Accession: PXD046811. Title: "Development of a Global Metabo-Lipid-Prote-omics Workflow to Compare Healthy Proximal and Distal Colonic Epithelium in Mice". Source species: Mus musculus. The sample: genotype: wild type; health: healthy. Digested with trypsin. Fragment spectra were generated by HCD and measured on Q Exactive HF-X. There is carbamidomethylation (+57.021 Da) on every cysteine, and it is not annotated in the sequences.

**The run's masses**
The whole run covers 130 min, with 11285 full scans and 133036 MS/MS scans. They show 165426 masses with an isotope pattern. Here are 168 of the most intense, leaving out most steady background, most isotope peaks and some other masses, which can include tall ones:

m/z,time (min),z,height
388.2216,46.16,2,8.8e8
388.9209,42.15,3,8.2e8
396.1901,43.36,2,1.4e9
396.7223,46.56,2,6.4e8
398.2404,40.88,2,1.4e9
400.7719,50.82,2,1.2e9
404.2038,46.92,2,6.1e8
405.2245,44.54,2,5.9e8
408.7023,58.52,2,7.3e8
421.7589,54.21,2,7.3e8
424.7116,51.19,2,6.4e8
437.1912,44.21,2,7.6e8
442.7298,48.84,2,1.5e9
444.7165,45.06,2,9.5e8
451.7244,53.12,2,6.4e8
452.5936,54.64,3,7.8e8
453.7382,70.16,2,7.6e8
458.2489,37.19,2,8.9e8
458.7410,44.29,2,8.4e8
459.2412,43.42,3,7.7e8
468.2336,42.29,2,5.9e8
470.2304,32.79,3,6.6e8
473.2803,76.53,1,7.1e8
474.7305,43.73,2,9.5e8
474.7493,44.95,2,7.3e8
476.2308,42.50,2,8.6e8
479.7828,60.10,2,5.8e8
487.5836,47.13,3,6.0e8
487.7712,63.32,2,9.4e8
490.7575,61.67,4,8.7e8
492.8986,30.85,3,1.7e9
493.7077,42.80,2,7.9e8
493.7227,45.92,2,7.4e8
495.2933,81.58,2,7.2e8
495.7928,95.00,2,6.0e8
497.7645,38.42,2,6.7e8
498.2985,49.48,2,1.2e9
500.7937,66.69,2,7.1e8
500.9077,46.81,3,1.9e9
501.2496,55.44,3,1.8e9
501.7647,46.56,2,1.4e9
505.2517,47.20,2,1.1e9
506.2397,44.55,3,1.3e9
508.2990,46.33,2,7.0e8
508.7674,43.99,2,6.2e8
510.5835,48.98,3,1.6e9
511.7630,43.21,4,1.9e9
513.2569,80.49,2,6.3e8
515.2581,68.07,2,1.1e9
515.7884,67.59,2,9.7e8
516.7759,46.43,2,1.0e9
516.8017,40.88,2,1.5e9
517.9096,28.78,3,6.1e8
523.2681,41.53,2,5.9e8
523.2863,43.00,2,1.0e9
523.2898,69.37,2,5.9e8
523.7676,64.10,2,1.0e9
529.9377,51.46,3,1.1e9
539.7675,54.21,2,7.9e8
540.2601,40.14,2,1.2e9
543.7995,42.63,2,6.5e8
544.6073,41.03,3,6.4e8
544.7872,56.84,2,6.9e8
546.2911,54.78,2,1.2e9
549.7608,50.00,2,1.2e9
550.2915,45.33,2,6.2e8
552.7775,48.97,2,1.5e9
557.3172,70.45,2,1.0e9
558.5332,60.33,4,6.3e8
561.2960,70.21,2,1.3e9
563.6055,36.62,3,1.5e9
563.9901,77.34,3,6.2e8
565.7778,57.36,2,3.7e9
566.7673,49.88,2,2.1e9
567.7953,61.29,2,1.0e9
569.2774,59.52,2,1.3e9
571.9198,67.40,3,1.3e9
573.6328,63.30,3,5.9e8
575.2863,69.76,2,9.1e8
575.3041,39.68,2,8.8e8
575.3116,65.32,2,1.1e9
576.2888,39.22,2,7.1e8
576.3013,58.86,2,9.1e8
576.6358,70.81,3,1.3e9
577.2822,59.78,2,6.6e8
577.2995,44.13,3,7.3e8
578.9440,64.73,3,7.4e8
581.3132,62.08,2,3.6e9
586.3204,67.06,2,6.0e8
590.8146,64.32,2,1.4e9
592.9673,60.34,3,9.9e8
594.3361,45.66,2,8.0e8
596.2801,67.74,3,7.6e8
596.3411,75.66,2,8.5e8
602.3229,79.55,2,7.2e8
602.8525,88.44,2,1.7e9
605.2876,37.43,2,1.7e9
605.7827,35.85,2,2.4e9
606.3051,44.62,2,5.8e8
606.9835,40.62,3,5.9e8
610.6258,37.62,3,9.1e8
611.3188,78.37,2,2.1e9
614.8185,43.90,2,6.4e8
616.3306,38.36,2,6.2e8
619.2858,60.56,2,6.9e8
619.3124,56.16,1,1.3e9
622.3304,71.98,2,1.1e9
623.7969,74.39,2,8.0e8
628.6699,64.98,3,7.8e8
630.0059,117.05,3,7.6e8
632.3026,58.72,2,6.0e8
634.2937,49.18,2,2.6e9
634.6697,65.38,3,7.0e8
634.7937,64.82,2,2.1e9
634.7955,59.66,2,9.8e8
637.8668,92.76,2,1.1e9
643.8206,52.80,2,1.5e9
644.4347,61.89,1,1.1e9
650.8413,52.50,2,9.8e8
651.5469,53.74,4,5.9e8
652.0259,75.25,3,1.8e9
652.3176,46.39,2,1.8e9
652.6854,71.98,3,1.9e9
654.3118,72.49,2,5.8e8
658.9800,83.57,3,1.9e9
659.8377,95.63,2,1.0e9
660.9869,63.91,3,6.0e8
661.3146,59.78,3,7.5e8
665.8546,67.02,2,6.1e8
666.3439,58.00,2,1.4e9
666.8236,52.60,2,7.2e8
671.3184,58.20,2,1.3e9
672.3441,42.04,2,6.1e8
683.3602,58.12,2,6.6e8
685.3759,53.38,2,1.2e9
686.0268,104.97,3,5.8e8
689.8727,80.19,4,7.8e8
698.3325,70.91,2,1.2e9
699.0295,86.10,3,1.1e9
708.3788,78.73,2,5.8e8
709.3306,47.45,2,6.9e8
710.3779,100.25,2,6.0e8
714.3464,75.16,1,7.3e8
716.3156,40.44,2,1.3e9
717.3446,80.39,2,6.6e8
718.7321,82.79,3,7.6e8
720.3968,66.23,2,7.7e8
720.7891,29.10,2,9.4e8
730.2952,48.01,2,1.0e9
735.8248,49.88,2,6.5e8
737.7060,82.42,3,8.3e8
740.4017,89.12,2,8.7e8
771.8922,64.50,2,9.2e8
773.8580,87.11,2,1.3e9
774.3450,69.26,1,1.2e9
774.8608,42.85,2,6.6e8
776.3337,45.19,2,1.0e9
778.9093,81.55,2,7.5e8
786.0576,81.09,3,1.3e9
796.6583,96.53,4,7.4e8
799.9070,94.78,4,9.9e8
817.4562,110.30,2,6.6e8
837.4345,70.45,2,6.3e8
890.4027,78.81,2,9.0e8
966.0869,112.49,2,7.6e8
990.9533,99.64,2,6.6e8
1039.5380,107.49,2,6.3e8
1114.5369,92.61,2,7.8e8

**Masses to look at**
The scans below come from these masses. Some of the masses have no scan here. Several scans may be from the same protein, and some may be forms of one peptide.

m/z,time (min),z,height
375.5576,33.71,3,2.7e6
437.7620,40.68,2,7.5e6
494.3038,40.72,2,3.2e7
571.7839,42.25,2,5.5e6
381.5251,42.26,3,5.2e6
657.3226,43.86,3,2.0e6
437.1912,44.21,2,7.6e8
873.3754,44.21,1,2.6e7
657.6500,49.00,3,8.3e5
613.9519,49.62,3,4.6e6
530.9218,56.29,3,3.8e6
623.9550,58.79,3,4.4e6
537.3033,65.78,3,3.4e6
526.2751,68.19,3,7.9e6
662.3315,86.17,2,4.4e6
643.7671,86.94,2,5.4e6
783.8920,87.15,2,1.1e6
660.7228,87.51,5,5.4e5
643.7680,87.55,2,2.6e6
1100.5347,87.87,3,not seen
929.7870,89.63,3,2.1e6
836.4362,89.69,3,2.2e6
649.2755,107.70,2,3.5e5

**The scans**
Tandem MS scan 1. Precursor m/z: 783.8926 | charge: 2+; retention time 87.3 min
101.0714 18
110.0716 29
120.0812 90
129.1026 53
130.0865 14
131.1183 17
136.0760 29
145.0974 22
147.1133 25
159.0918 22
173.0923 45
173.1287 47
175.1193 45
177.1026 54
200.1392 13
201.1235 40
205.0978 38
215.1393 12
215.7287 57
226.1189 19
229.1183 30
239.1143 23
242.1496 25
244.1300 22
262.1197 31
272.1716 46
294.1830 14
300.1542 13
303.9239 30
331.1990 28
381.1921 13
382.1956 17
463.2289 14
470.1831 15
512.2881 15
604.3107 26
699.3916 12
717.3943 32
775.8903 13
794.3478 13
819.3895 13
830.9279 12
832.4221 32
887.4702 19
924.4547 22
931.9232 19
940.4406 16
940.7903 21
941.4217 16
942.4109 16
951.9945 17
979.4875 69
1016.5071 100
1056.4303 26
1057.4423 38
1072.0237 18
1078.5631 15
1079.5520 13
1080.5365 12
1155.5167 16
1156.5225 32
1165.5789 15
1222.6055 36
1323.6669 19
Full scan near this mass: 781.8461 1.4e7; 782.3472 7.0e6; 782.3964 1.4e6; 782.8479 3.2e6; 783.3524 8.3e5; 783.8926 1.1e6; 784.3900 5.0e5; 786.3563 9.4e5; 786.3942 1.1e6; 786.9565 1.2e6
Peptide: TAATGSVFDISNLDR, probability 99%
From: Creatine kinase U-type, mitochondrial (Ckmt1, P30275)
Fragment ions: {"175.1193": "y1", "604.3107": "y5", "717.3943": "y6", "832.4221": "y7", "979.4875": "y8", "1078.5631": "y9", "1165.5789": "y10", "1222.6055": "y11", "1323.6669": "y12", "173.0923": "b2", "244.1300": "b3", "699.3916": "y6-H2O", "226.1189": "b3-H2O", "145.0974": "a2", "120.0812": "Imm-F"}

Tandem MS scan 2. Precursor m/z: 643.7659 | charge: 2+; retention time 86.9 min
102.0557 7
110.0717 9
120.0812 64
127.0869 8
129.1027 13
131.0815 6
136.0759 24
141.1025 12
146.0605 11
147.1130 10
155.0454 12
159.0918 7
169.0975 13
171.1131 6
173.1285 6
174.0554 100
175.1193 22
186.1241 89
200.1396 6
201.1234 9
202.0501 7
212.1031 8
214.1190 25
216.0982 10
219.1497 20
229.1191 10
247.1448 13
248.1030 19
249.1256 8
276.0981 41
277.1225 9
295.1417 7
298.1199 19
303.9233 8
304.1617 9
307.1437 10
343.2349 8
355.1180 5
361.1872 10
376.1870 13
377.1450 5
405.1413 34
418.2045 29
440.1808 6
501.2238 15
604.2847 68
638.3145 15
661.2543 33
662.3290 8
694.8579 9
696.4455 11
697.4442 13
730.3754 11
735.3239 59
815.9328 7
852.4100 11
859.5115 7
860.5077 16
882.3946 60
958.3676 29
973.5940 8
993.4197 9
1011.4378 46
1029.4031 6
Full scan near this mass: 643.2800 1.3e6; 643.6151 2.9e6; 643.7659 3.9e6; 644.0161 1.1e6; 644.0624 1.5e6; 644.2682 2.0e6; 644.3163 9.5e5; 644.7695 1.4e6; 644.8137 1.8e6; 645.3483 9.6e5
Peptide: GW[Dioxidation]EFMWNER, probability 90%
From: Creatine kinase U-type, mitochondrial (Ckmt1, P30275) (or a close relative)
Fragment ions: {"175.1193": "y1", "304.1617": "y2", "418.2045": "y3", "604.2847": "y4", "735.3239": "y5", "882.3946": "y6", "1011.4378": "y7", "276.0981": "b2", "405.1413": "b3", "993.4197": "y7-H2O", "248.1030": "a2", "377.1450": "a3", "102.0557": "Imm-E", "120.0812": "Imm-F", "159.0918": "Imm-W"}

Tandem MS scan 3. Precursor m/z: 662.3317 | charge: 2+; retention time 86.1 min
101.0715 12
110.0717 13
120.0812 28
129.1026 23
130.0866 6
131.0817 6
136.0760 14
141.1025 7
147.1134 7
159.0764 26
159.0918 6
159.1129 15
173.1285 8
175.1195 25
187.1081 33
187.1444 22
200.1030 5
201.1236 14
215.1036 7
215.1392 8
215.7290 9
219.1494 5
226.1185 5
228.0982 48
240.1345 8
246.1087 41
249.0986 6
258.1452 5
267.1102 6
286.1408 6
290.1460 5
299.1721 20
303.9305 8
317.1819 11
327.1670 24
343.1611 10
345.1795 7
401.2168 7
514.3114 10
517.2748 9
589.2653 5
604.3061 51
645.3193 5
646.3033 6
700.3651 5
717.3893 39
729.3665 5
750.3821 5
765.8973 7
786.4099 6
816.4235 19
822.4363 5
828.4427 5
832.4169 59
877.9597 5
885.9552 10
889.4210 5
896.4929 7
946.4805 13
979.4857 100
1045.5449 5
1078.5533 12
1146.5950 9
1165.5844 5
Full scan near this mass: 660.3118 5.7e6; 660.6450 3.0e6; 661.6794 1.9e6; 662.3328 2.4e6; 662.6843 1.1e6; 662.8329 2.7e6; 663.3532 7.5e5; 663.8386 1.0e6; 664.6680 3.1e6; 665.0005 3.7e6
Compared with scan 1, this peptide measures about 243.12 Da lighter. Shared peaks include scan 1's y1, y5, y6, y7, y8, y9 and y10.
Peptide: TGSVFDISNLDR, probability 99%
From: Creatine kinase U-type, mitochondrial (Ckmt1, P30275)
Fragment ions: {"175.1195": "y1", "290.1460": "y2", "517.2748": "y4", "604.3061": "y5", "717.3893": "y6", "832.4169": "y7", "979.4857": "y8", "1078.5533": "y9", "1165.5844": "y10", "159.0764": "b2", "246.1087": "b3", "345.1795": "b4", "700.3651": "y6-NH3", "228.0982": "b3-H2O", "327.1670": "b4-H2O", "589.2653": "b6-H2O", "131.0817": "a2", "317.1819": "a4", "159.1129": "internal SV-CO", "173.1285": "internal IS-CO", "187.1081": "internal SV", "201.1236": "internal IS", "343.1611": "internal NLD", "120.0812": "Imm-F"}

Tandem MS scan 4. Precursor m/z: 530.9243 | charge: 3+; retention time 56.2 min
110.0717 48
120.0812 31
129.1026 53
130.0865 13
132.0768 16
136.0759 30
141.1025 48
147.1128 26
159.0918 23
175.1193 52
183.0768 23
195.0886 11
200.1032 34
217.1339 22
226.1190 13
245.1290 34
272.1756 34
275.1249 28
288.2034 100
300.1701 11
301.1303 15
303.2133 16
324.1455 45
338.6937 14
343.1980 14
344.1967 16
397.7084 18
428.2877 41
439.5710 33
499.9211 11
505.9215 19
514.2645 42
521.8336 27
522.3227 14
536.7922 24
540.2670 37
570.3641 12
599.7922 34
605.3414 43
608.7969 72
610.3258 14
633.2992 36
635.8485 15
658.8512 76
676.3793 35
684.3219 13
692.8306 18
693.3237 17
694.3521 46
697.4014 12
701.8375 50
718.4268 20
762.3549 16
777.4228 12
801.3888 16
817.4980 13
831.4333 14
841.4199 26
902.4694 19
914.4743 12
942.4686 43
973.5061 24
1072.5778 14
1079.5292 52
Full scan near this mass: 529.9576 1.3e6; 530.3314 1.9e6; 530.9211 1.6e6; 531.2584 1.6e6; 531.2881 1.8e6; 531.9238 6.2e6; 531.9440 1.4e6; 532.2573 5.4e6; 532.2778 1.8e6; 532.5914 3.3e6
Peptide: NCMASHLTPAVYAR, probability 65%; none of these, probability 35%
From: Creatine kinase U-type, mitochondrial (Ckmt1, P30275), if the peptide is right
Fragment ions: {"175.1193": "y1", "676.3793": "y6", "338.6937": "y6++", "777.4228": "y7", "110.0717": "Imm-H", "136.0759": "Imm-Y"}

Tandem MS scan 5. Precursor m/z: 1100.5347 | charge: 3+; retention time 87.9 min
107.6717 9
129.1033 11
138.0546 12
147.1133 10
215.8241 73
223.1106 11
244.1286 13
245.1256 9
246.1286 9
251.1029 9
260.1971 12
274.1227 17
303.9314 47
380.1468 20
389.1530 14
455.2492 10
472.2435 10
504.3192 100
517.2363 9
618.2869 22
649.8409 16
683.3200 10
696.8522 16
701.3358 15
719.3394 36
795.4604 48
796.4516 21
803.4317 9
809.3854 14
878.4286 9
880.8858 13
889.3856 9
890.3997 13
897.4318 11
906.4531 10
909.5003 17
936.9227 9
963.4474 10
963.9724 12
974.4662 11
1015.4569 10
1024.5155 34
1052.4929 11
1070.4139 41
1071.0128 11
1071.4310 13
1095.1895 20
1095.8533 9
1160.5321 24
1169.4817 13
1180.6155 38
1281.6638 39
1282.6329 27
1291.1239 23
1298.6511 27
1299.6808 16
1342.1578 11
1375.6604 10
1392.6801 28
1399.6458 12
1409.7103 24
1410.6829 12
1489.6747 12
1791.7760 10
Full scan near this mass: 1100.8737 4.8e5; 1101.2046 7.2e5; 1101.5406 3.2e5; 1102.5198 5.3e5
Peptide: LCDKTTPTGWTLDQCIQTGVDNPGHPFIK, probability 99%
From: Creatine kinase U-type, mitochondrial (Ckmt1, P30275)
Fragment ions: {"147.1133": "y1", "260.1971": "y2", "504.3192": "y4", "795.4604": "y7", "909.5003": "y8", "455.2492": "y8++", "1024.5155": "y9", "1180.6155": "y11", "1281.6638": "y12", "1409.7103": "y13", "963.4474": "y17++", "1291.1239": "y23++", "274.1227": "b2", "389.1530": "b3", "517.2363": "b4", "618.2869": "b5", "719.3394": "b6", "974.4662": "b9", "1160.5321": "b10", "1489.6747": "b13", "809.3854": "b14++", "889.3856": "b15++", "129.1033": "y1-H2O", "1392.6801": "y13-NH3", "696.8522": "y13-NH3++", "897.4318": "y16-NH3++", "1282.6329": "y23-NH3++", "701.3358": "b6-H2O", "880.8858": "b15-NH3++", "936.9227": "b16-H2O++", "246.1286": "a2", "244.1286": "internal DK"}

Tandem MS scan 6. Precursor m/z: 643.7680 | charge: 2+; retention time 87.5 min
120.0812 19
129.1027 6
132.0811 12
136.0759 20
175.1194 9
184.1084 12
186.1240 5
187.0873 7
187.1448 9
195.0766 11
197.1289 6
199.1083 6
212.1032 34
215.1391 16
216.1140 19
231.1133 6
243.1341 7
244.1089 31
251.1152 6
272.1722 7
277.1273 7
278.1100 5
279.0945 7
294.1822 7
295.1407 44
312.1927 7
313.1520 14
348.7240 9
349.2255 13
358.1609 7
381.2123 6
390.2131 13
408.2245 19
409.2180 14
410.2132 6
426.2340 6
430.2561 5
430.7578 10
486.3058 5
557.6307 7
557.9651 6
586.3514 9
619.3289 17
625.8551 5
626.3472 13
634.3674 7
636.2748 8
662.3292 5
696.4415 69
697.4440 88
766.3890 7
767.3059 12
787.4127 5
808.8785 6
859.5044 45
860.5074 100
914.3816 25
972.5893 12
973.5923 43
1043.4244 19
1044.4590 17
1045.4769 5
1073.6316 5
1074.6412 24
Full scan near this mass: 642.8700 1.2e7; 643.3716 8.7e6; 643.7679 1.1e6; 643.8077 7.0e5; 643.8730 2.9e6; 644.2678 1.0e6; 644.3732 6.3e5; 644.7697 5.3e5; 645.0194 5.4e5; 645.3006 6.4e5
Peptide: GWEFMW[Dioxidation]NER, probability 40%; none of these, probability 60%
From: Creatine kinase U-type, mitochondrial (Ckmt1, P30275) (or a close relative), if the peptide is right
Fragment ions: {"175.1194": "y1", "636.2748": "y4", "767.3059": "y5", "914.3816": "y6", "1043.4244": "y7", "244.1089": "b2", "216.1140": "a2", "120.0812": "Imm-F"}

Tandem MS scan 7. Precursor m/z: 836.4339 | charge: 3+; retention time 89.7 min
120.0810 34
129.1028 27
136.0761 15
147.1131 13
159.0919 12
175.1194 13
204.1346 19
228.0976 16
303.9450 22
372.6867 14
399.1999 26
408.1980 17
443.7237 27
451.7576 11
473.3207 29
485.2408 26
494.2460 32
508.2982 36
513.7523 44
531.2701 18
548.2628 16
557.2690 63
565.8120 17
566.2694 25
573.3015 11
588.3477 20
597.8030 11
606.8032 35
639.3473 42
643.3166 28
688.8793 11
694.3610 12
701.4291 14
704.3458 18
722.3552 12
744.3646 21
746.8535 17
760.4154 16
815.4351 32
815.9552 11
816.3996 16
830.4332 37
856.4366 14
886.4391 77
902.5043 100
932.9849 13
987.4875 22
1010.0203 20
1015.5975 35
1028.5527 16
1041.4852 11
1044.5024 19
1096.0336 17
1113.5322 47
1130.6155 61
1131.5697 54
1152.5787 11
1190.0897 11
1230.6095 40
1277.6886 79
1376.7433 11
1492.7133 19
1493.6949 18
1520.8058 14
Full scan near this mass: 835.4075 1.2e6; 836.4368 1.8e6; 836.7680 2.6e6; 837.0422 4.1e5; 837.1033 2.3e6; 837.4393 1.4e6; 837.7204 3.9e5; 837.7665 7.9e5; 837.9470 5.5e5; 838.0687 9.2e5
Peptide: RGTGGVDTAATGSVFDISNLDRLGK, probability 99%
From: Creatine kinase U-type, mitochondrial (Ckmt1, P30275)
Fragment ions: {"147.1131": "y1", "204.1346": "y2", "473.3207": "y4", "588.3477": "y5", "701.4291": "y6", "902.5043": "y8", "451.7576": "y8++", "1015.5975": "y9", "508.2982": "y9++", "1130.6155": "y10", "565.8120": "y10++", "1277.6886": "y11", "639.3473": "y11++", "1376.7433": "y12", "688.8793": "y12++", "1520.8058": "y14", "932.9849": "y18++", "643.3166": "b7", "744.3646": "b8", "372.6867": "b8++", "408.1980": "b9++", "886.4391": "b10", "443.7237": "b10++", "987.4875": "b11", "494.2460": "b11++", "1044.5024": "b12", "566.2694": "b13++", "1230.6095": "b14", "1492.7133": "b16", "746.8535": "b16++", "1096.0336": "b22++", "1152.5787": "b23++", "129.1028": "y1-H2O", "399.1999": "b9-H2O++", "485.2408": "b11-H2O++", "513.7523": "b12-H2O++", "1113.5322": "b13-H2O", "557.2690": "b13-H2O++", "606.8032": "b14-H2O++", "830.4332": "prec-H2O+++", "120.0810": "Imm-F"}

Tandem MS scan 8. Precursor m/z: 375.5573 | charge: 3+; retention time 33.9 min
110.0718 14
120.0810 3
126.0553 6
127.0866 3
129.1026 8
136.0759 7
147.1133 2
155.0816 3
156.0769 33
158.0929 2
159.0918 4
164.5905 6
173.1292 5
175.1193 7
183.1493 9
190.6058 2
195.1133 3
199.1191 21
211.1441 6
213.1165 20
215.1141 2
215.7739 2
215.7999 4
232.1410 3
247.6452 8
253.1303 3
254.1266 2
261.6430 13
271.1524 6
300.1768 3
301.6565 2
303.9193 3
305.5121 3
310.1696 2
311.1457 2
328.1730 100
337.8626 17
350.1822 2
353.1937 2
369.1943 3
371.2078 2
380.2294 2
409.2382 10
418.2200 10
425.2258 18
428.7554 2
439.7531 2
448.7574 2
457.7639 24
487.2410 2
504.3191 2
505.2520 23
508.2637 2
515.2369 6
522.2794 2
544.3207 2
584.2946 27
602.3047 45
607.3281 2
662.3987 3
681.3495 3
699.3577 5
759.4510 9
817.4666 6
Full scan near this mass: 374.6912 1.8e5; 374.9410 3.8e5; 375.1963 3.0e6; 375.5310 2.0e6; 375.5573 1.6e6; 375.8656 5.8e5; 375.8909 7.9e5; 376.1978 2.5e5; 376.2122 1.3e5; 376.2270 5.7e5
Peptide: IPPPLVHSKH, probability 99%
From: Creatine kinase U-type, mitochondrial (Ckmt1, P30275)
Fragment ions: {"156.0769": "y1", "371.2078": "y3", "508.2637": "y4", "607.3281": "y5", "817.4666": "y7", "409.2382": "y7++", "457.7639": "y8++", "305.5121": "y8+++", "337.8626": "y9+++", "211.1441": "b2", "353.1937": "y3-H2O", "448.7574": "y8-H2O++", "183.1493": "a2", "504.3191": "internal PPPLV", "544.3207": "internal PPLVH", "662.3987": "internal PLVHSK", "110.0718": "Imm-H"}
Another precursor seems to contribute: NRGPPPSWGR, charge 3, m/z 375.20; its peaks: y1 175.1193, y2 232.1410, b2 271.1524, b3 328.1730, y3 418.2200, b4 425.2258, y4 505.2520, b5 522.2794, y5 602.3047, y6 699.3577

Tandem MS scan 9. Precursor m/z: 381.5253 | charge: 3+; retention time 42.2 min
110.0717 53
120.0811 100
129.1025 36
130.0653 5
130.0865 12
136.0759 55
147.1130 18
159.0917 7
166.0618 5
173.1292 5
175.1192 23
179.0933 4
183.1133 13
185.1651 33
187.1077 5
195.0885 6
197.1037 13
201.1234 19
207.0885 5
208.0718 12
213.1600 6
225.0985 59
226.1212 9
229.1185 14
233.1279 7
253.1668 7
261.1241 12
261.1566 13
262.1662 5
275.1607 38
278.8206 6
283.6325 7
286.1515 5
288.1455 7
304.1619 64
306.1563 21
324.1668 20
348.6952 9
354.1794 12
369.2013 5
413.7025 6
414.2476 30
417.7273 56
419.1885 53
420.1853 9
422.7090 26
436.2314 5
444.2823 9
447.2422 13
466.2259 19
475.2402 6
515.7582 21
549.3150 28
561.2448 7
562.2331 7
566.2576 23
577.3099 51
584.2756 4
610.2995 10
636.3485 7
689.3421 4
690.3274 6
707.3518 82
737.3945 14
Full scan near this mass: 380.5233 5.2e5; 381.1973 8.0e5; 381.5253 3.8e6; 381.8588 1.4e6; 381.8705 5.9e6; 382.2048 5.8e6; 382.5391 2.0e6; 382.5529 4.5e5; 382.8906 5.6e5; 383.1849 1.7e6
Peptide: IRSGYFDER, probability 99%
From: Creatine kinase U-type, mitochondrial (Ckmt1, P30275)
Fragment ions: {"175.1192": "y1", "304.1619": "y2", "419.1885": "y3", "566.2576": "y4", "283.6325": "y4++", "414.2476": "b4", "577.3099": "b5", "286.1515": "y2-H2O", "253.1668": "b2-NH3", "707.3518": "b6-NH3", "354.1794": "b6-NH3++", "549.3150": "a5", "120.0811": "Imm-F", "136.0759": "Imm-Y"}

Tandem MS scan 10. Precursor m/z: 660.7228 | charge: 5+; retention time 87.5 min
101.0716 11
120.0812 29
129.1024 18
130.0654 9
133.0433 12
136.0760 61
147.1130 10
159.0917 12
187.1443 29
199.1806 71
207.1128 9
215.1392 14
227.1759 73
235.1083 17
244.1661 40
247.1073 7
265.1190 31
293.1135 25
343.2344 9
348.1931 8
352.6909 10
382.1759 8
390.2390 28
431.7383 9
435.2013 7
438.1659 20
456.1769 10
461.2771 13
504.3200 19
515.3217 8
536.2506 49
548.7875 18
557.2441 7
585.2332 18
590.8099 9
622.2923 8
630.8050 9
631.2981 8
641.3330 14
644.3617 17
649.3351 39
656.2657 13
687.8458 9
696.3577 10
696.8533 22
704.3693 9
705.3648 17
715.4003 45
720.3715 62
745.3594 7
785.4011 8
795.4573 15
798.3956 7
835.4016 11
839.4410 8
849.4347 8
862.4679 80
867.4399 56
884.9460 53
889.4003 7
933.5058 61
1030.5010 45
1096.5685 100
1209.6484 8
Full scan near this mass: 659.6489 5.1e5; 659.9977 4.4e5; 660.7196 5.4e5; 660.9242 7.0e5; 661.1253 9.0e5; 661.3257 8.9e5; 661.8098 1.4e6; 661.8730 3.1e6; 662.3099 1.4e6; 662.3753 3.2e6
Same neutral mass as scan 5, at another charge and at about the same time. The peaks in common include that scan's b15++, y1, y4 and y7.
Peptide: LCDKTTPTGWTLDQCIQTGVDNPGHPFIK, probability 90%
From: Creatine kinase U-type, mitochondrial (Ckmt1, P30275)
Fragment ions: {"147.1130": "y1", "504.3200": "y4", "795.4573": "y7", "590.8099": "y11++", "641.3330": "y12++", "705.3648": "y13++", "631.2981": "b11++", "687.8458": "b12++", "745.3594": "b13++", "889.4003": "b15++", "129.1024": "y1-H2O", "390.2390": "y3-NH3", "696.3577": "y13-H2O++", "696.8533": "y13-NH3++", "798.3956": "b7-H2O", "622.2923": "b11-H2O++", "101.0716": "Imm-Q", "120.0812": "Imm-F", "133.0433": "Imm-C(cam)", "159.0917": "Imm-W"}

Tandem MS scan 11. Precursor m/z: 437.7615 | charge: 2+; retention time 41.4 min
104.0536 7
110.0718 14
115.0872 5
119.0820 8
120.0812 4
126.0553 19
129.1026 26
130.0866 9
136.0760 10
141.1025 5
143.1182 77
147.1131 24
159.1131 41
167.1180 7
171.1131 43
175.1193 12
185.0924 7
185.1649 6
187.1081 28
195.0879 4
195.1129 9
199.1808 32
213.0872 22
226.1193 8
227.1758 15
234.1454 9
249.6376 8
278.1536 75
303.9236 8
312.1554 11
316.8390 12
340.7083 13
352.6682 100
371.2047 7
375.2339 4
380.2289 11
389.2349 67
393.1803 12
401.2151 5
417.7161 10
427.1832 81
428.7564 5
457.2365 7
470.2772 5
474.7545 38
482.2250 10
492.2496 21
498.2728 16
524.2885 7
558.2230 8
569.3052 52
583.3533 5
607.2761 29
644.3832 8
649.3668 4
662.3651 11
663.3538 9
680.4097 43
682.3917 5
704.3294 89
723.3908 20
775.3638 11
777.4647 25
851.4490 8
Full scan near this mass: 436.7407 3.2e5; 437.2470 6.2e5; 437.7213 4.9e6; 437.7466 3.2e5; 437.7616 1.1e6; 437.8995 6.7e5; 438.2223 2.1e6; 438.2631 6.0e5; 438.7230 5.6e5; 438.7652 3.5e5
Peptide: PPPLVHSK, probability 99%
From: Creatine kinase U-type, mitochondrial (Ckmt1, P30275)
Fragment ions: {"147.1131": "y1", "234.1454": "y2", "371.2047": "y3", "470.2772": "y4", "583.3533": "y5", "680.4097": "y6", "340.7083": "y6++", "777.4647": "y7", "389.2349": "y7++", "195.1129": "b2", "129.1026": "y1-H2O", "130.0866": "y1-NH3", "380.2289": "y7-H2O++", "167.1180": "a2", "428.7564": "prec-H2O++", "110.0718": "Imm-H"}

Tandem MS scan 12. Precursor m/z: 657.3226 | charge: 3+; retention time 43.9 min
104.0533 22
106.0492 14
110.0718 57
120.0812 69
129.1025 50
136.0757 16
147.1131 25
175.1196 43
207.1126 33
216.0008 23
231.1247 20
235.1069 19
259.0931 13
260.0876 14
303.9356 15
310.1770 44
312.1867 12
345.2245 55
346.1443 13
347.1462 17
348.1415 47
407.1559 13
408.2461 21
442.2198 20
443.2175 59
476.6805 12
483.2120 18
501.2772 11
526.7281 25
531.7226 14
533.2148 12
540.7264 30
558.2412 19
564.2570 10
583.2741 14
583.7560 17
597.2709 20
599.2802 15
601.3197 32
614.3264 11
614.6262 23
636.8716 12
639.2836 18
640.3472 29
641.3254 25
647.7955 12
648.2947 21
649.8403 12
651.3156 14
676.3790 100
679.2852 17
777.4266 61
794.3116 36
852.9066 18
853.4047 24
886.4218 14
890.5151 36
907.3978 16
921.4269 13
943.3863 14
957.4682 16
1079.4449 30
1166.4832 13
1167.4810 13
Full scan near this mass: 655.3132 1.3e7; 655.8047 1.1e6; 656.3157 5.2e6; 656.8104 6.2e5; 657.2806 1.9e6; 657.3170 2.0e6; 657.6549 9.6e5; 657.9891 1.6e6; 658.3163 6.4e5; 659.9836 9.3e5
Peptide: KHNNCMASHLTPAVYAR, probability 90%
From: Creatine kinase U-type, mitochondrial (Ckmt1, P30275)
Fragment ions: {"175.1196": "y1", "676.3790": "y6", "777.4266": "y7", "890.5151": "y8", "852.9066": "y15++", "921.4269": "y16++", "614.6262": "y16+++", "943.3863": "b8", "540.7264": "b9++", "597.2709": "b10++", "647.7955": "b11++", "649.8403": "y12-H2O++", "531.7226": "b9-H2O++", "639.2836": "b11-NH3++", "651.3156": "prec-H2O+++", "104.0533": "Imm-M", "110.0718": "Imm-H", "136.0757": "Imm-Y", "853.4047": "y15++ isotope"}

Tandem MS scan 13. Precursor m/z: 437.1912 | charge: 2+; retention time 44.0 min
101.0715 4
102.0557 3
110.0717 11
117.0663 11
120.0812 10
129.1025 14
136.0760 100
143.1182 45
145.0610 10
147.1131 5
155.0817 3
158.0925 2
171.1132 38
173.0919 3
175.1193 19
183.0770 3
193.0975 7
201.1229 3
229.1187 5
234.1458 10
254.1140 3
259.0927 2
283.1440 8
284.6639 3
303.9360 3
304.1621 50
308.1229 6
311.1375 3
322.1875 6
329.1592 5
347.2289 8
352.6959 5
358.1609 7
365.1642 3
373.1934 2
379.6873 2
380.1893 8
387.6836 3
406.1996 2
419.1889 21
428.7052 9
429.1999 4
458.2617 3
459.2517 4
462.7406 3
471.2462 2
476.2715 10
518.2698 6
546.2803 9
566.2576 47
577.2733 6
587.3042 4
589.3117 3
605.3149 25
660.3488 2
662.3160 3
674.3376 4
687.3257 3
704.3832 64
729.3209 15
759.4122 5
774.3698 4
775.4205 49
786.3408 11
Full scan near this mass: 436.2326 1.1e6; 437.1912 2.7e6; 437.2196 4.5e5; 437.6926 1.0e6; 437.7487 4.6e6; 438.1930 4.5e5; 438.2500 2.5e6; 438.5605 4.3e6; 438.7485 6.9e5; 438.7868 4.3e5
Relative to scan 9, the neutral mass is about 269.19 Da lighter. Shared peaks include scan 9's y1, y2, y3 and y4. Shifted by that mass: that scan's b4 to 145.0610 (b2 here), b5 to 308.1229 (b3 here).
Peptide: SGYFDER, probability 99%
From: Creatine kinase U-type, mitochondrial (Ckmt1, P30275)
Fragment ions: {"175.1193": "y1", "304.1621": "y2", "419.1889": "y3", "566.2576": "y4", "729.3209": "y5", "365.1642": "y5++", "786.3408": "y6", "145.0610": "b2", "308.1229": "b3", "158.0925": "y1-NH3", "117.0663": "a2", "283.1440": "internal YF-CO", "311.1375": "internal YF", "102.0557": "Imm-E", "120.0812": "Imm-F", "136.0760": "Imm-Y"}
Another precursor seems to contribute: VAVEELSK, charge 2, m/z 437.75; its peaks: y1 147.1131, b2 171.1132, y2 234.1458, y3 347.2289, y4 476.2715, y5 605.3149, y6 704.3832, y7 775.4205

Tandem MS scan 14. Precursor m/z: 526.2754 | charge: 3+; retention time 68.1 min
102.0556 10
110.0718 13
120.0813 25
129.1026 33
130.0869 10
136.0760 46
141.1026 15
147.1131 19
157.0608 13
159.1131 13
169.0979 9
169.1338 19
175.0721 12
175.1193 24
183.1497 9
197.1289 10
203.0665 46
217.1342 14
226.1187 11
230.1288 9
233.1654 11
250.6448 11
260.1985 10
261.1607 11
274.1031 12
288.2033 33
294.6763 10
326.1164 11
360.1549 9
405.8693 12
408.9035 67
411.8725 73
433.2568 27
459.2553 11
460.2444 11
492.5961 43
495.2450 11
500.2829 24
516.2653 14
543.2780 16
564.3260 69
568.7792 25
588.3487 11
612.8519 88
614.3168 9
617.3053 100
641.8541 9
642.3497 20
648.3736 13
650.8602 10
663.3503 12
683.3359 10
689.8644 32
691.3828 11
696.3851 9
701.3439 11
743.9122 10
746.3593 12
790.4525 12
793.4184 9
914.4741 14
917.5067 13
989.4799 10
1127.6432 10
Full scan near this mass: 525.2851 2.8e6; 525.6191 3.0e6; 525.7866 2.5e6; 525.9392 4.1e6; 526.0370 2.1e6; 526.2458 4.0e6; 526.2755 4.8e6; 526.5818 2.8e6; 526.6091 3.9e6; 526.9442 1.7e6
Peptide: RLYPPSAEYPDLR, probability 90%
From: Creatine kinase U-type, mitochondrial (Ckmt1, P30275)
Fragment ions: {"175.1193": "y1", "288.2033": "y2", "500.2829": "y4", "250.6448": "y4++", "663.3503": "y5", "433.2568": "b3", "217.1342": "b3++", "914.4741": "b8", "696.3851": "b6-H2O", "102.0556": "Imm-E", "136.0760": "Imm-Y"}

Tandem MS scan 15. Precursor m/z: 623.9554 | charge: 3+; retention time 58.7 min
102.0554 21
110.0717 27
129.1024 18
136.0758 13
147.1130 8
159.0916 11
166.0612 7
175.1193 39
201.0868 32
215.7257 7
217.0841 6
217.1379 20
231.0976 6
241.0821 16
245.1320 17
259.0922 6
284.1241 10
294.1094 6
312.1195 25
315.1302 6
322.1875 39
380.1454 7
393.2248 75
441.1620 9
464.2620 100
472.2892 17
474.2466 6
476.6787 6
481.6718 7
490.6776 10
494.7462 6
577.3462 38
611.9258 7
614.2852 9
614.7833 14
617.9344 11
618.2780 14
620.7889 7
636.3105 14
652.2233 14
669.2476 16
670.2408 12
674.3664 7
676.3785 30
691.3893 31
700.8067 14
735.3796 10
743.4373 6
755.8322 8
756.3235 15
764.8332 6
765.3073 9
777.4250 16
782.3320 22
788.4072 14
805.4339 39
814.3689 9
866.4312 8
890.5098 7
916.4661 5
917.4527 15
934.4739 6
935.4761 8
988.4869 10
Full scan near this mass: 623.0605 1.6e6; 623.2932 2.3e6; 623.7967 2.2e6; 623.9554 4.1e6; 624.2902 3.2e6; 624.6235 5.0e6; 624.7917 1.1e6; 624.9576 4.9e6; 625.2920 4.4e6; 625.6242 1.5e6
Peptide: [Formyl]-HNNCMASHLTPAVYAR, probability 40%; none of these, probability 60%
From: Creatine kinase U-type, mitochondrial (Ckmt1, P30275), if the peptide is right
Fragment ions: {"175.1193": "y1", "676.3785": "y6", "777.4250": "y7", "890.5098": "y8", "166.0612": "b1", "490.6776": "b8++", "481.6718": "b8-H2O++", "618.2780": "prec-NH3+++", "110.0717": "Imm-H", "136.0758": "Imm-Y"}

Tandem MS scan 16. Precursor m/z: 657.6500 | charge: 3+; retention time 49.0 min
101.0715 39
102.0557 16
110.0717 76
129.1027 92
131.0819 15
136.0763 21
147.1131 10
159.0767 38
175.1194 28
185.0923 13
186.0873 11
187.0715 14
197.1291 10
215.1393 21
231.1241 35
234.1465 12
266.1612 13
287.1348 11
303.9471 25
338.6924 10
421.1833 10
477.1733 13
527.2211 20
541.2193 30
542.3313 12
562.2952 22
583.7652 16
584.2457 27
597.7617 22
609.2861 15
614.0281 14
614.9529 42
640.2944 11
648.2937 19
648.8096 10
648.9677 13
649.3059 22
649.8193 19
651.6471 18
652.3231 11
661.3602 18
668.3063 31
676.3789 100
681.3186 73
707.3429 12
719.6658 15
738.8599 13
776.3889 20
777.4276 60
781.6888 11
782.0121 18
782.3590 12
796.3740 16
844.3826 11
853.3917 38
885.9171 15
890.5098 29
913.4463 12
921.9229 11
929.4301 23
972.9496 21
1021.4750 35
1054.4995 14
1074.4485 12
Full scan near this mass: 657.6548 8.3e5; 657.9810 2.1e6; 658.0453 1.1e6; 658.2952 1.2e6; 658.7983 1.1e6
Against scan 12, the neutral mass is about 0.98 Da heavier. The peaks in common include scan 12's y1, y6, y7 and y8. Shifted by that mass, divided by the ion's charge: scan 12's b9++ to 541.2193, b10++ to 597.7617, y15++ to 853.3917, y16++ to 921.9229, y16+++ to 614.9529.
Peptide: KHNN[Deamidated]CMASHLTPAVYAR, probability 90%; KHN[Deamidated]NCMASHLTPAVYAR, probability 5%
The site of the modification is ambiguous.
From: Creatine kinase U-type, mitochondrial (Ckmt1, P30275)
Fragment ions, assuming the first: {"175.1194": "y1", "676.3789": "y6", "338.6924": "y6++", "777.4276": "y7", "890.5098": "y8", "738.8599": "y13++", "796.3740": "y14++", "853.3917": "y15++", "921.9229": "y16++", "614.9529": "y16+++", "266.1612": "b2", "541.2193": "b9++", "597.7617": "b10++", "562.2952": "y5-NH3", "844.3826": "y15-H2O++", "651.6471": "prec-H2O+++", "110.0717": "Imm-H", "136.0763": "Imm-Y"}

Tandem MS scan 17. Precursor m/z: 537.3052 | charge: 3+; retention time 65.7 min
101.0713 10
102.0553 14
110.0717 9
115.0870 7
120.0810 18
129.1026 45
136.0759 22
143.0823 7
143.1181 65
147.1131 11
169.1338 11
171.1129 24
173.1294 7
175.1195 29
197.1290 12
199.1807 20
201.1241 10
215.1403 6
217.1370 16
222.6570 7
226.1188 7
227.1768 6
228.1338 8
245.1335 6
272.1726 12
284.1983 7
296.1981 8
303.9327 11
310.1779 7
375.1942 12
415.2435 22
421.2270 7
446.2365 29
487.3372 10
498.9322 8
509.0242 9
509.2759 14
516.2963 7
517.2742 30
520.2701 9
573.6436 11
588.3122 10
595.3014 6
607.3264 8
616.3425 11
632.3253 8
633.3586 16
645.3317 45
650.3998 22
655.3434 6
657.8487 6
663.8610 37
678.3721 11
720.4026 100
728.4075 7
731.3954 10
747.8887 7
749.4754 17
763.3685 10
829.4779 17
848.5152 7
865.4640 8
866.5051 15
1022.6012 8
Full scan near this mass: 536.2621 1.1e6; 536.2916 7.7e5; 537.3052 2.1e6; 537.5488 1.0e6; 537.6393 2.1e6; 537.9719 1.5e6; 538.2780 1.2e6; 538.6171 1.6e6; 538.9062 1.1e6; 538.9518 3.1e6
Peptide: GILLRPESVGAAAAER, probability 99%
From: Creatine kinase U-type, mitochondrial (Ckmt1, P30275)
Fragment ions: {"175.1195": "y1", "446.2365": "y4", "517.2742": "y5", "588.3122": "y6", "645.3317": "y7", "663.8610": "y13++", "720.4026": "y14++", "171.1129": "b2", "284.1983": "b3", "866.5051": "b8", "1022.6012": "b10", "655.3434": "y13-NH3++", "143.1181": "a2", "115.0870": "internal AA-CO", "143.0823": "internal AA", "199.1807": "internal IL-CO", "227.1768": "internal IL", "228.1338": "internal VGA", "102.0553": "Imm-E"}

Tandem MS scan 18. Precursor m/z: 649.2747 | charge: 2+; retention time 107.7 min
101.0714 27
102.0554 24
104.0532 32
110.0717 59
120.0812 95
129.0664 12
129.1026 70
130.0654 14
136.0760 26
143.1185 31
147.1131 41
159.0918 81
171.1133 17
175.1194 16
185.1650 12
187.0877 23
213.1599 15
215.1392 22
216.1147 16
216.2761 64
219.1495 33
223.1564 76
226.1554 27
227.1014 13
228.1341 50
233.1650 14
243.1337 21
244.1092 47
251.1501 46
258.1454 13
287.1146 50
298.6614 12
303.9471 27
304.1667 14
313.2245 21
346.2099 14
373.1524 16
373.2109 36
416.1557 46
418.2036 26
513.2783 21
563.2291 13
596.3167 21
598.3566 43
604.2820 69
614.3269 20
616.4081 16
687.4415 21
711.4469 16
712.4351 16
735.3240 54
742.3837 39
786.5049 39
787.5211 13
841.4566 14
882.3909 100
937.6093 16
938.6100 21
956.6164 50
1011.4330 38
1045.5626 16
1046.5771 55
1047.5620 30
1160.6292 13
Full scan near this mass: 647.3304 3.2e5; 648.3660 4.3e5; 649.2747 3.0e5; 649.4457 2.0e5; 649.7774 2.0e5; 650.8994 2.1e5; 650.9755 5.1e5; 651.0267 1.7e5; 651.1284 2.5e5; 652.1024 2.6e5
Against scan 2, this peptide measures about 11.02 Da heavier. The peaks in common include that scan's y1, y3, y4, y5, y6 and y7. Shifted by that mass: scan 2's b2 to 287.1146, b3 to 416.1557.
Peptide: [Carbamyl]-GWEFMWNER, probability 90%
From: Creatine kinase U-type, mitochondrial (Ckmt1, P30275) (or a close relative)
Fragment ions: {"175.1194": "y1", "418.2036": "y3", "604.2820": "y4", "735.3240": "y5", "882.3909": "y6", "1011.4330": "y7", "287.1146": "b2", "416.1557": "b3", "563.2291": "b4", "102.0554": "Imm-E", "104.0532": "Imm-M", "120.0812": "Imm-F", "159.0918": "Imm-W"}

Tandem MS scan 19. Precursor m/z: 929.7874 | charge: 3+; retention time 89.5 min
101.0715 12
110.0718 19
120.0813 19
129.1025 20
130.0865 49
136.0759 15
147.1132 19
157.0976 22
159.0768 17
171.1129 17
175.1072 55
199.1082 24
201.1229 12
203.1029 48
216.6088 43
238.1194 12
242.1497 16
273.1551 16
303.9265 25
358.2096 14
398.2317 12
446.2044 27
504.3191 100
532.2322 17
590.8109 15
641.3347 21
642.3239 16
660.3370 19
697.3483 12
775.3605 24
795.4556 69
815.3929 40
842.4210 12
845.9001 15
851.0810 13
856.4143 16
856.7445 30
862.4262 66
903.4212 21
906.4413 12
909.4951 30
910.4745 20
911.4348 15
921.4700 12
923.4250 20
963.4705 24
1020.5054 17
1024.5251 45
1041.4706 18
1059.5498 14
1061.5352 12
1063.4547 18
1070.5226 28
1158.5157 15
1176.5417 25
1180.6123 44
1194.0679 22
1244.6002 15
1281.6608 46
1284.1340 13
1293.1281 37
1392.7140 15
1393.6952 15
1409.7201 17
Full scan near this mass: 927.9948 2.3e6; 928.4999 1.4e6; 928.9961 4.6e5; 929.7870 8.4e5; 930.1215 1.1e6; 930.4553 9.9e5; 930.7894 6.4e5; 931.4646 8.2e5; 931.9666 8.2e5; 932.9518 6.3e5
Relative to scan 10, this peptide measures about 512.24 Da lighter. Recurring here: that scan's y1, y4, y7, y11++ and y12++.
Peptide: TTPTGW[Trp->Kynurenin]TLDQCIQTGVDNPGHPFIK, probability 85%; none of these, probability 15%
From: Creatine kinase U-type, mitochondrial (Ckmt1, P30275)
Fragment ions: {"147.1132": "y1", "504.3191": "y4", "795.4556": "y7", "398.2317": "y7++", "909.4951": "y8", "1024.5251": "y9", "1180.6123": "y11", "590.8109": "y11++", "1281.6608": "y12", "641.3347": "y12++", "1409.7201": "y13", "963.4705": "y17++", "1070.5226": "y19++", "1194.0679": "y21++", "1244.6002": "y22++", "1293.1281": "y23++", "203.1029": "b2", "862.4262": "b8", "129.1025": "y1-H2O", "130.0865": "y1-NH3", "1284.1340": "y23-H2O++", "175.1072": "a2", "157.0976": "internal GV", "159.0768": "internal TG", "171.1129": "internal TP-CO", "199.1082": "internal TP", "242.1497": "internal IQ", "446.2044": "internal PTGW[Trp->Kynurenin]", "660.3370": "internal PTGW[Trp->Kynurenin]TL", "101.0715": "Imm-Q", "110.0718": "Imm-H", "120.0813": "Imm-F"}

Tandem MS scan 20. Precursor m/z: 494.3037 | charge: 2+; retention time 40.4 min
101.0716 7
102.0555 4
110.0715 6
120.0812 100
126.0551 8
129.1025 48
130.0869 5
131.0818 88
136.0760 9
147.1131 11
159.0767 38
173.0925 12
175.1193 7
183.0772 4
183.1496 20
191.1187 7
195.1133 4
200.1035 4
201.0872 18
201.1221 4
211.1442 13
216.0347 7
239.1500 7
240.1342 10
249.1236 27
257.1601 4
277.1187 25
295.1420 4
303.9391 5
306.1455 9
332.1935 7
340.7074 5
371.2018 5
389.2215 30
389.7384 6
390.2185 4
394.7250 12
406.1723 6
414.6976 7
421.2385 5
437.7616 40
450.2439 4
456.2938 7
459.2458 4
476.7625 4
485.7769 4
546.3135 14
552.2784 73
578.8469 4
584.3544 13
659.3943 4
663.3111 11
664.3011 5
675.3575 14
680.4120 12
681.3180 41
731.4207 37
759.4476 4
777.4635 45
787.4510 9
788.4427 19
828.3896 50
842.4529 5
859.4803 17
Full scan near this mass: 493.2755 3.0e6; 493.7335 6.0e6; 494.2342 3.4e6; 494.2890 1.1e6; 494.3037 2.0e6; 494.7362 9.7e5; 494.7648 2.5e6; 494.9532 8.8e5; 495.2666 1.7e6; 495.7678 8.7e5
Relative to scan 11, the neutral mass is about 113.08 Da heavier. Shared peaks include scan 11's y1, y3, y6, y6++ and y7.
Peptide: IPPPLVHSK, probability 99%
From: Creatine kinase U-type, mitochondrial (Ckmt1, P30275)
Fragment ions: {"147.1131": "y1", "371.2018": "y3", "680.4120": "y6", "340.7074": "y6++", "777.4635": "y7", "437.7616": "y8++", "211.1442": "b2", "129.1025": "y1-H2O", "130.0869": "y1-NH3", "332.1935": "y6-NH3++", "759.4476": "y7-H2O", "183.1496": "a2", "110.0715": "Imm-H"}
Another precursor seems to contribute: SAFEYGGQK, charge 2, m/z 493.73; its peaks: b2 159.0767, b3 306.1455, y5 552.2784, y6 681.3180, y7 828.3896

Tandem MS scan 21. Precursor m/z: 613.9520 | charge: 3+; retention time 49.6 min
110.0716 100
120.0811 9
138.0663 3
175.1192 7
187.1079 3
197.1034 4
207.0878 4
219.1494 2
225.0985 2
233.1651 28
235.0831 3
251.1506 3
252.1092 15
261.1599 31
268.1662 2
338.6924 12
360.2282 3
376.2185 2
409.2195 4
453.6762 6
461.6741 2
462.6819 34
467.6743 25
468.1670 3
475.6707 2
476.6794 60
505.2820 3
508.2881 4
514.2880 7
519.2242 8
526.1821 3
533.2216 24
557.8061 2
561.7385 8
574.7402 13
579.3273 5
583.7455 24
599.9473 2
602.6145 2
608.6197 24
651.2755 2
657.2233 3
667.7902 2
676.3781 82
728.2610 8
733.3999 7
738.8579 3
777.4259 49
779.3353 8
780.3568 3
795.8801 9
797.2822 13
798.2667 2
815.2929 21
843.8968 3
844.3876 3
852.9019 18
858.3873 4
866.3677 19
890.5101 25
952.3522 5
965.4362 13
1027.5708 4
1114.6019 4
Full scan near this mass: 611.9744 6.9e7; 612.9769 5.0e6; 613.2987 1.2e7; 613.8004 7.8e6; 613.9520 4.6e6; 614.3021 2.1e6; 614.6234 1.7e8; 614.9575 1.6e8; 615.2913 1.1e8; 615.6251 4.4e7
Peptide: no reliable match

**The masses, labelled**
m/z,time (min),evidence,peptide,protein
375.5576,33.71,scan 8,IPPPLVHSKH,Ckmt1
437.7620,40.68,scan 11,PPPLVHSK,Ckmt1
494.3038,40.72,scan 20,IPPPLVHSK,Ckmt1
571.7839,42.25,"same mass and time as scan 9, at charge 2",IRSGYFDER,Ckmt1
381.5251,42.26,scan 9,IRSGYFDER,Ckmt1
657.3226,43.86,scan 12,KHNNCMASHLTPAVYAR,Ckmt1
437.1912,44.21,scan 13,SGYFDER,Ckmt1
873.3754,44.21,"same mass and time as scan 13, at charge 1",SGYFDER,Ckmt1
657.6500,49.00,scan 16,KHNN[Deamidated]CMASHLTPAVYAR (site uncertain),Ckmt1
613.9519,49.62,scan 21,unknown,-
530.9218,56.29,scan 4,NCMASHLTPAVYAR (uncertain),"Ckmt1, if the peptide is right"
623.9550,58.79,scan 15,[Formyl]-HNNCMASHLTPAVYAR (only a guess),"Ckmt1, if the peptide is right"
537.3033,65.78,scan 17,GILLRPESVGAAAAER,Ckmt1
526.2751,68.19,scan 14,RLYPPSAEYPDLR,Ckmt1
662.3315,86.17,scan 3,TGSVFDISNLDR,Ckmt1
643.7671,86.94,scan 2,GW[Dioxidation]EFMWNER,Ckmt1 (or a close relative)
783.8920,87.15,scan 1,TAATGSVFDISNLDR,Ckmt1
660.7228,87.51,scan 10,LCDKTTPTGWTLDQCIQTGVDNPGHPFIK,Ckmt1
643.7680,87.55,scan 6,GWEFMW[Dioxidation]NER (only a guess),"Ckmt1 (or a close relative), if the peptide is right"
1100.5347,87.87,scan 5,LCDKTTPTGWTLDQCIQTGVDNPGHPFIK,Ckmt1
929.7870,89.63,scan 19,TTPTGW[Trp->Kynurenin]TLDQCIQTGVDNPGHPFIK,Ckmt1
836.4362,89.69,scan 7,RGTGGVDTAATGSVFDISNLDRLGK,Ckmt1
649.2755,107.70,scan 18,[Carbamyl]-GWEFMWNER,Ckmt1 (or a close relative)

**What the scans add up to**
- Scans 1, 2, 3, 5, 7, 8, 9, 10, 11, 12, 13, 14, 16, 17, 18, 19 and 20: 14 peptides of Creatine kinase U-type, mitochondrial (Ckmt1, P30275). These scans cover residues 29-44, 46-104, 150-158, 302-310, 354-378 and 409-418 of its 418 residues. 1 of the peptides could also come from a close relative. Scans 4, 6 and 15 may belong here too.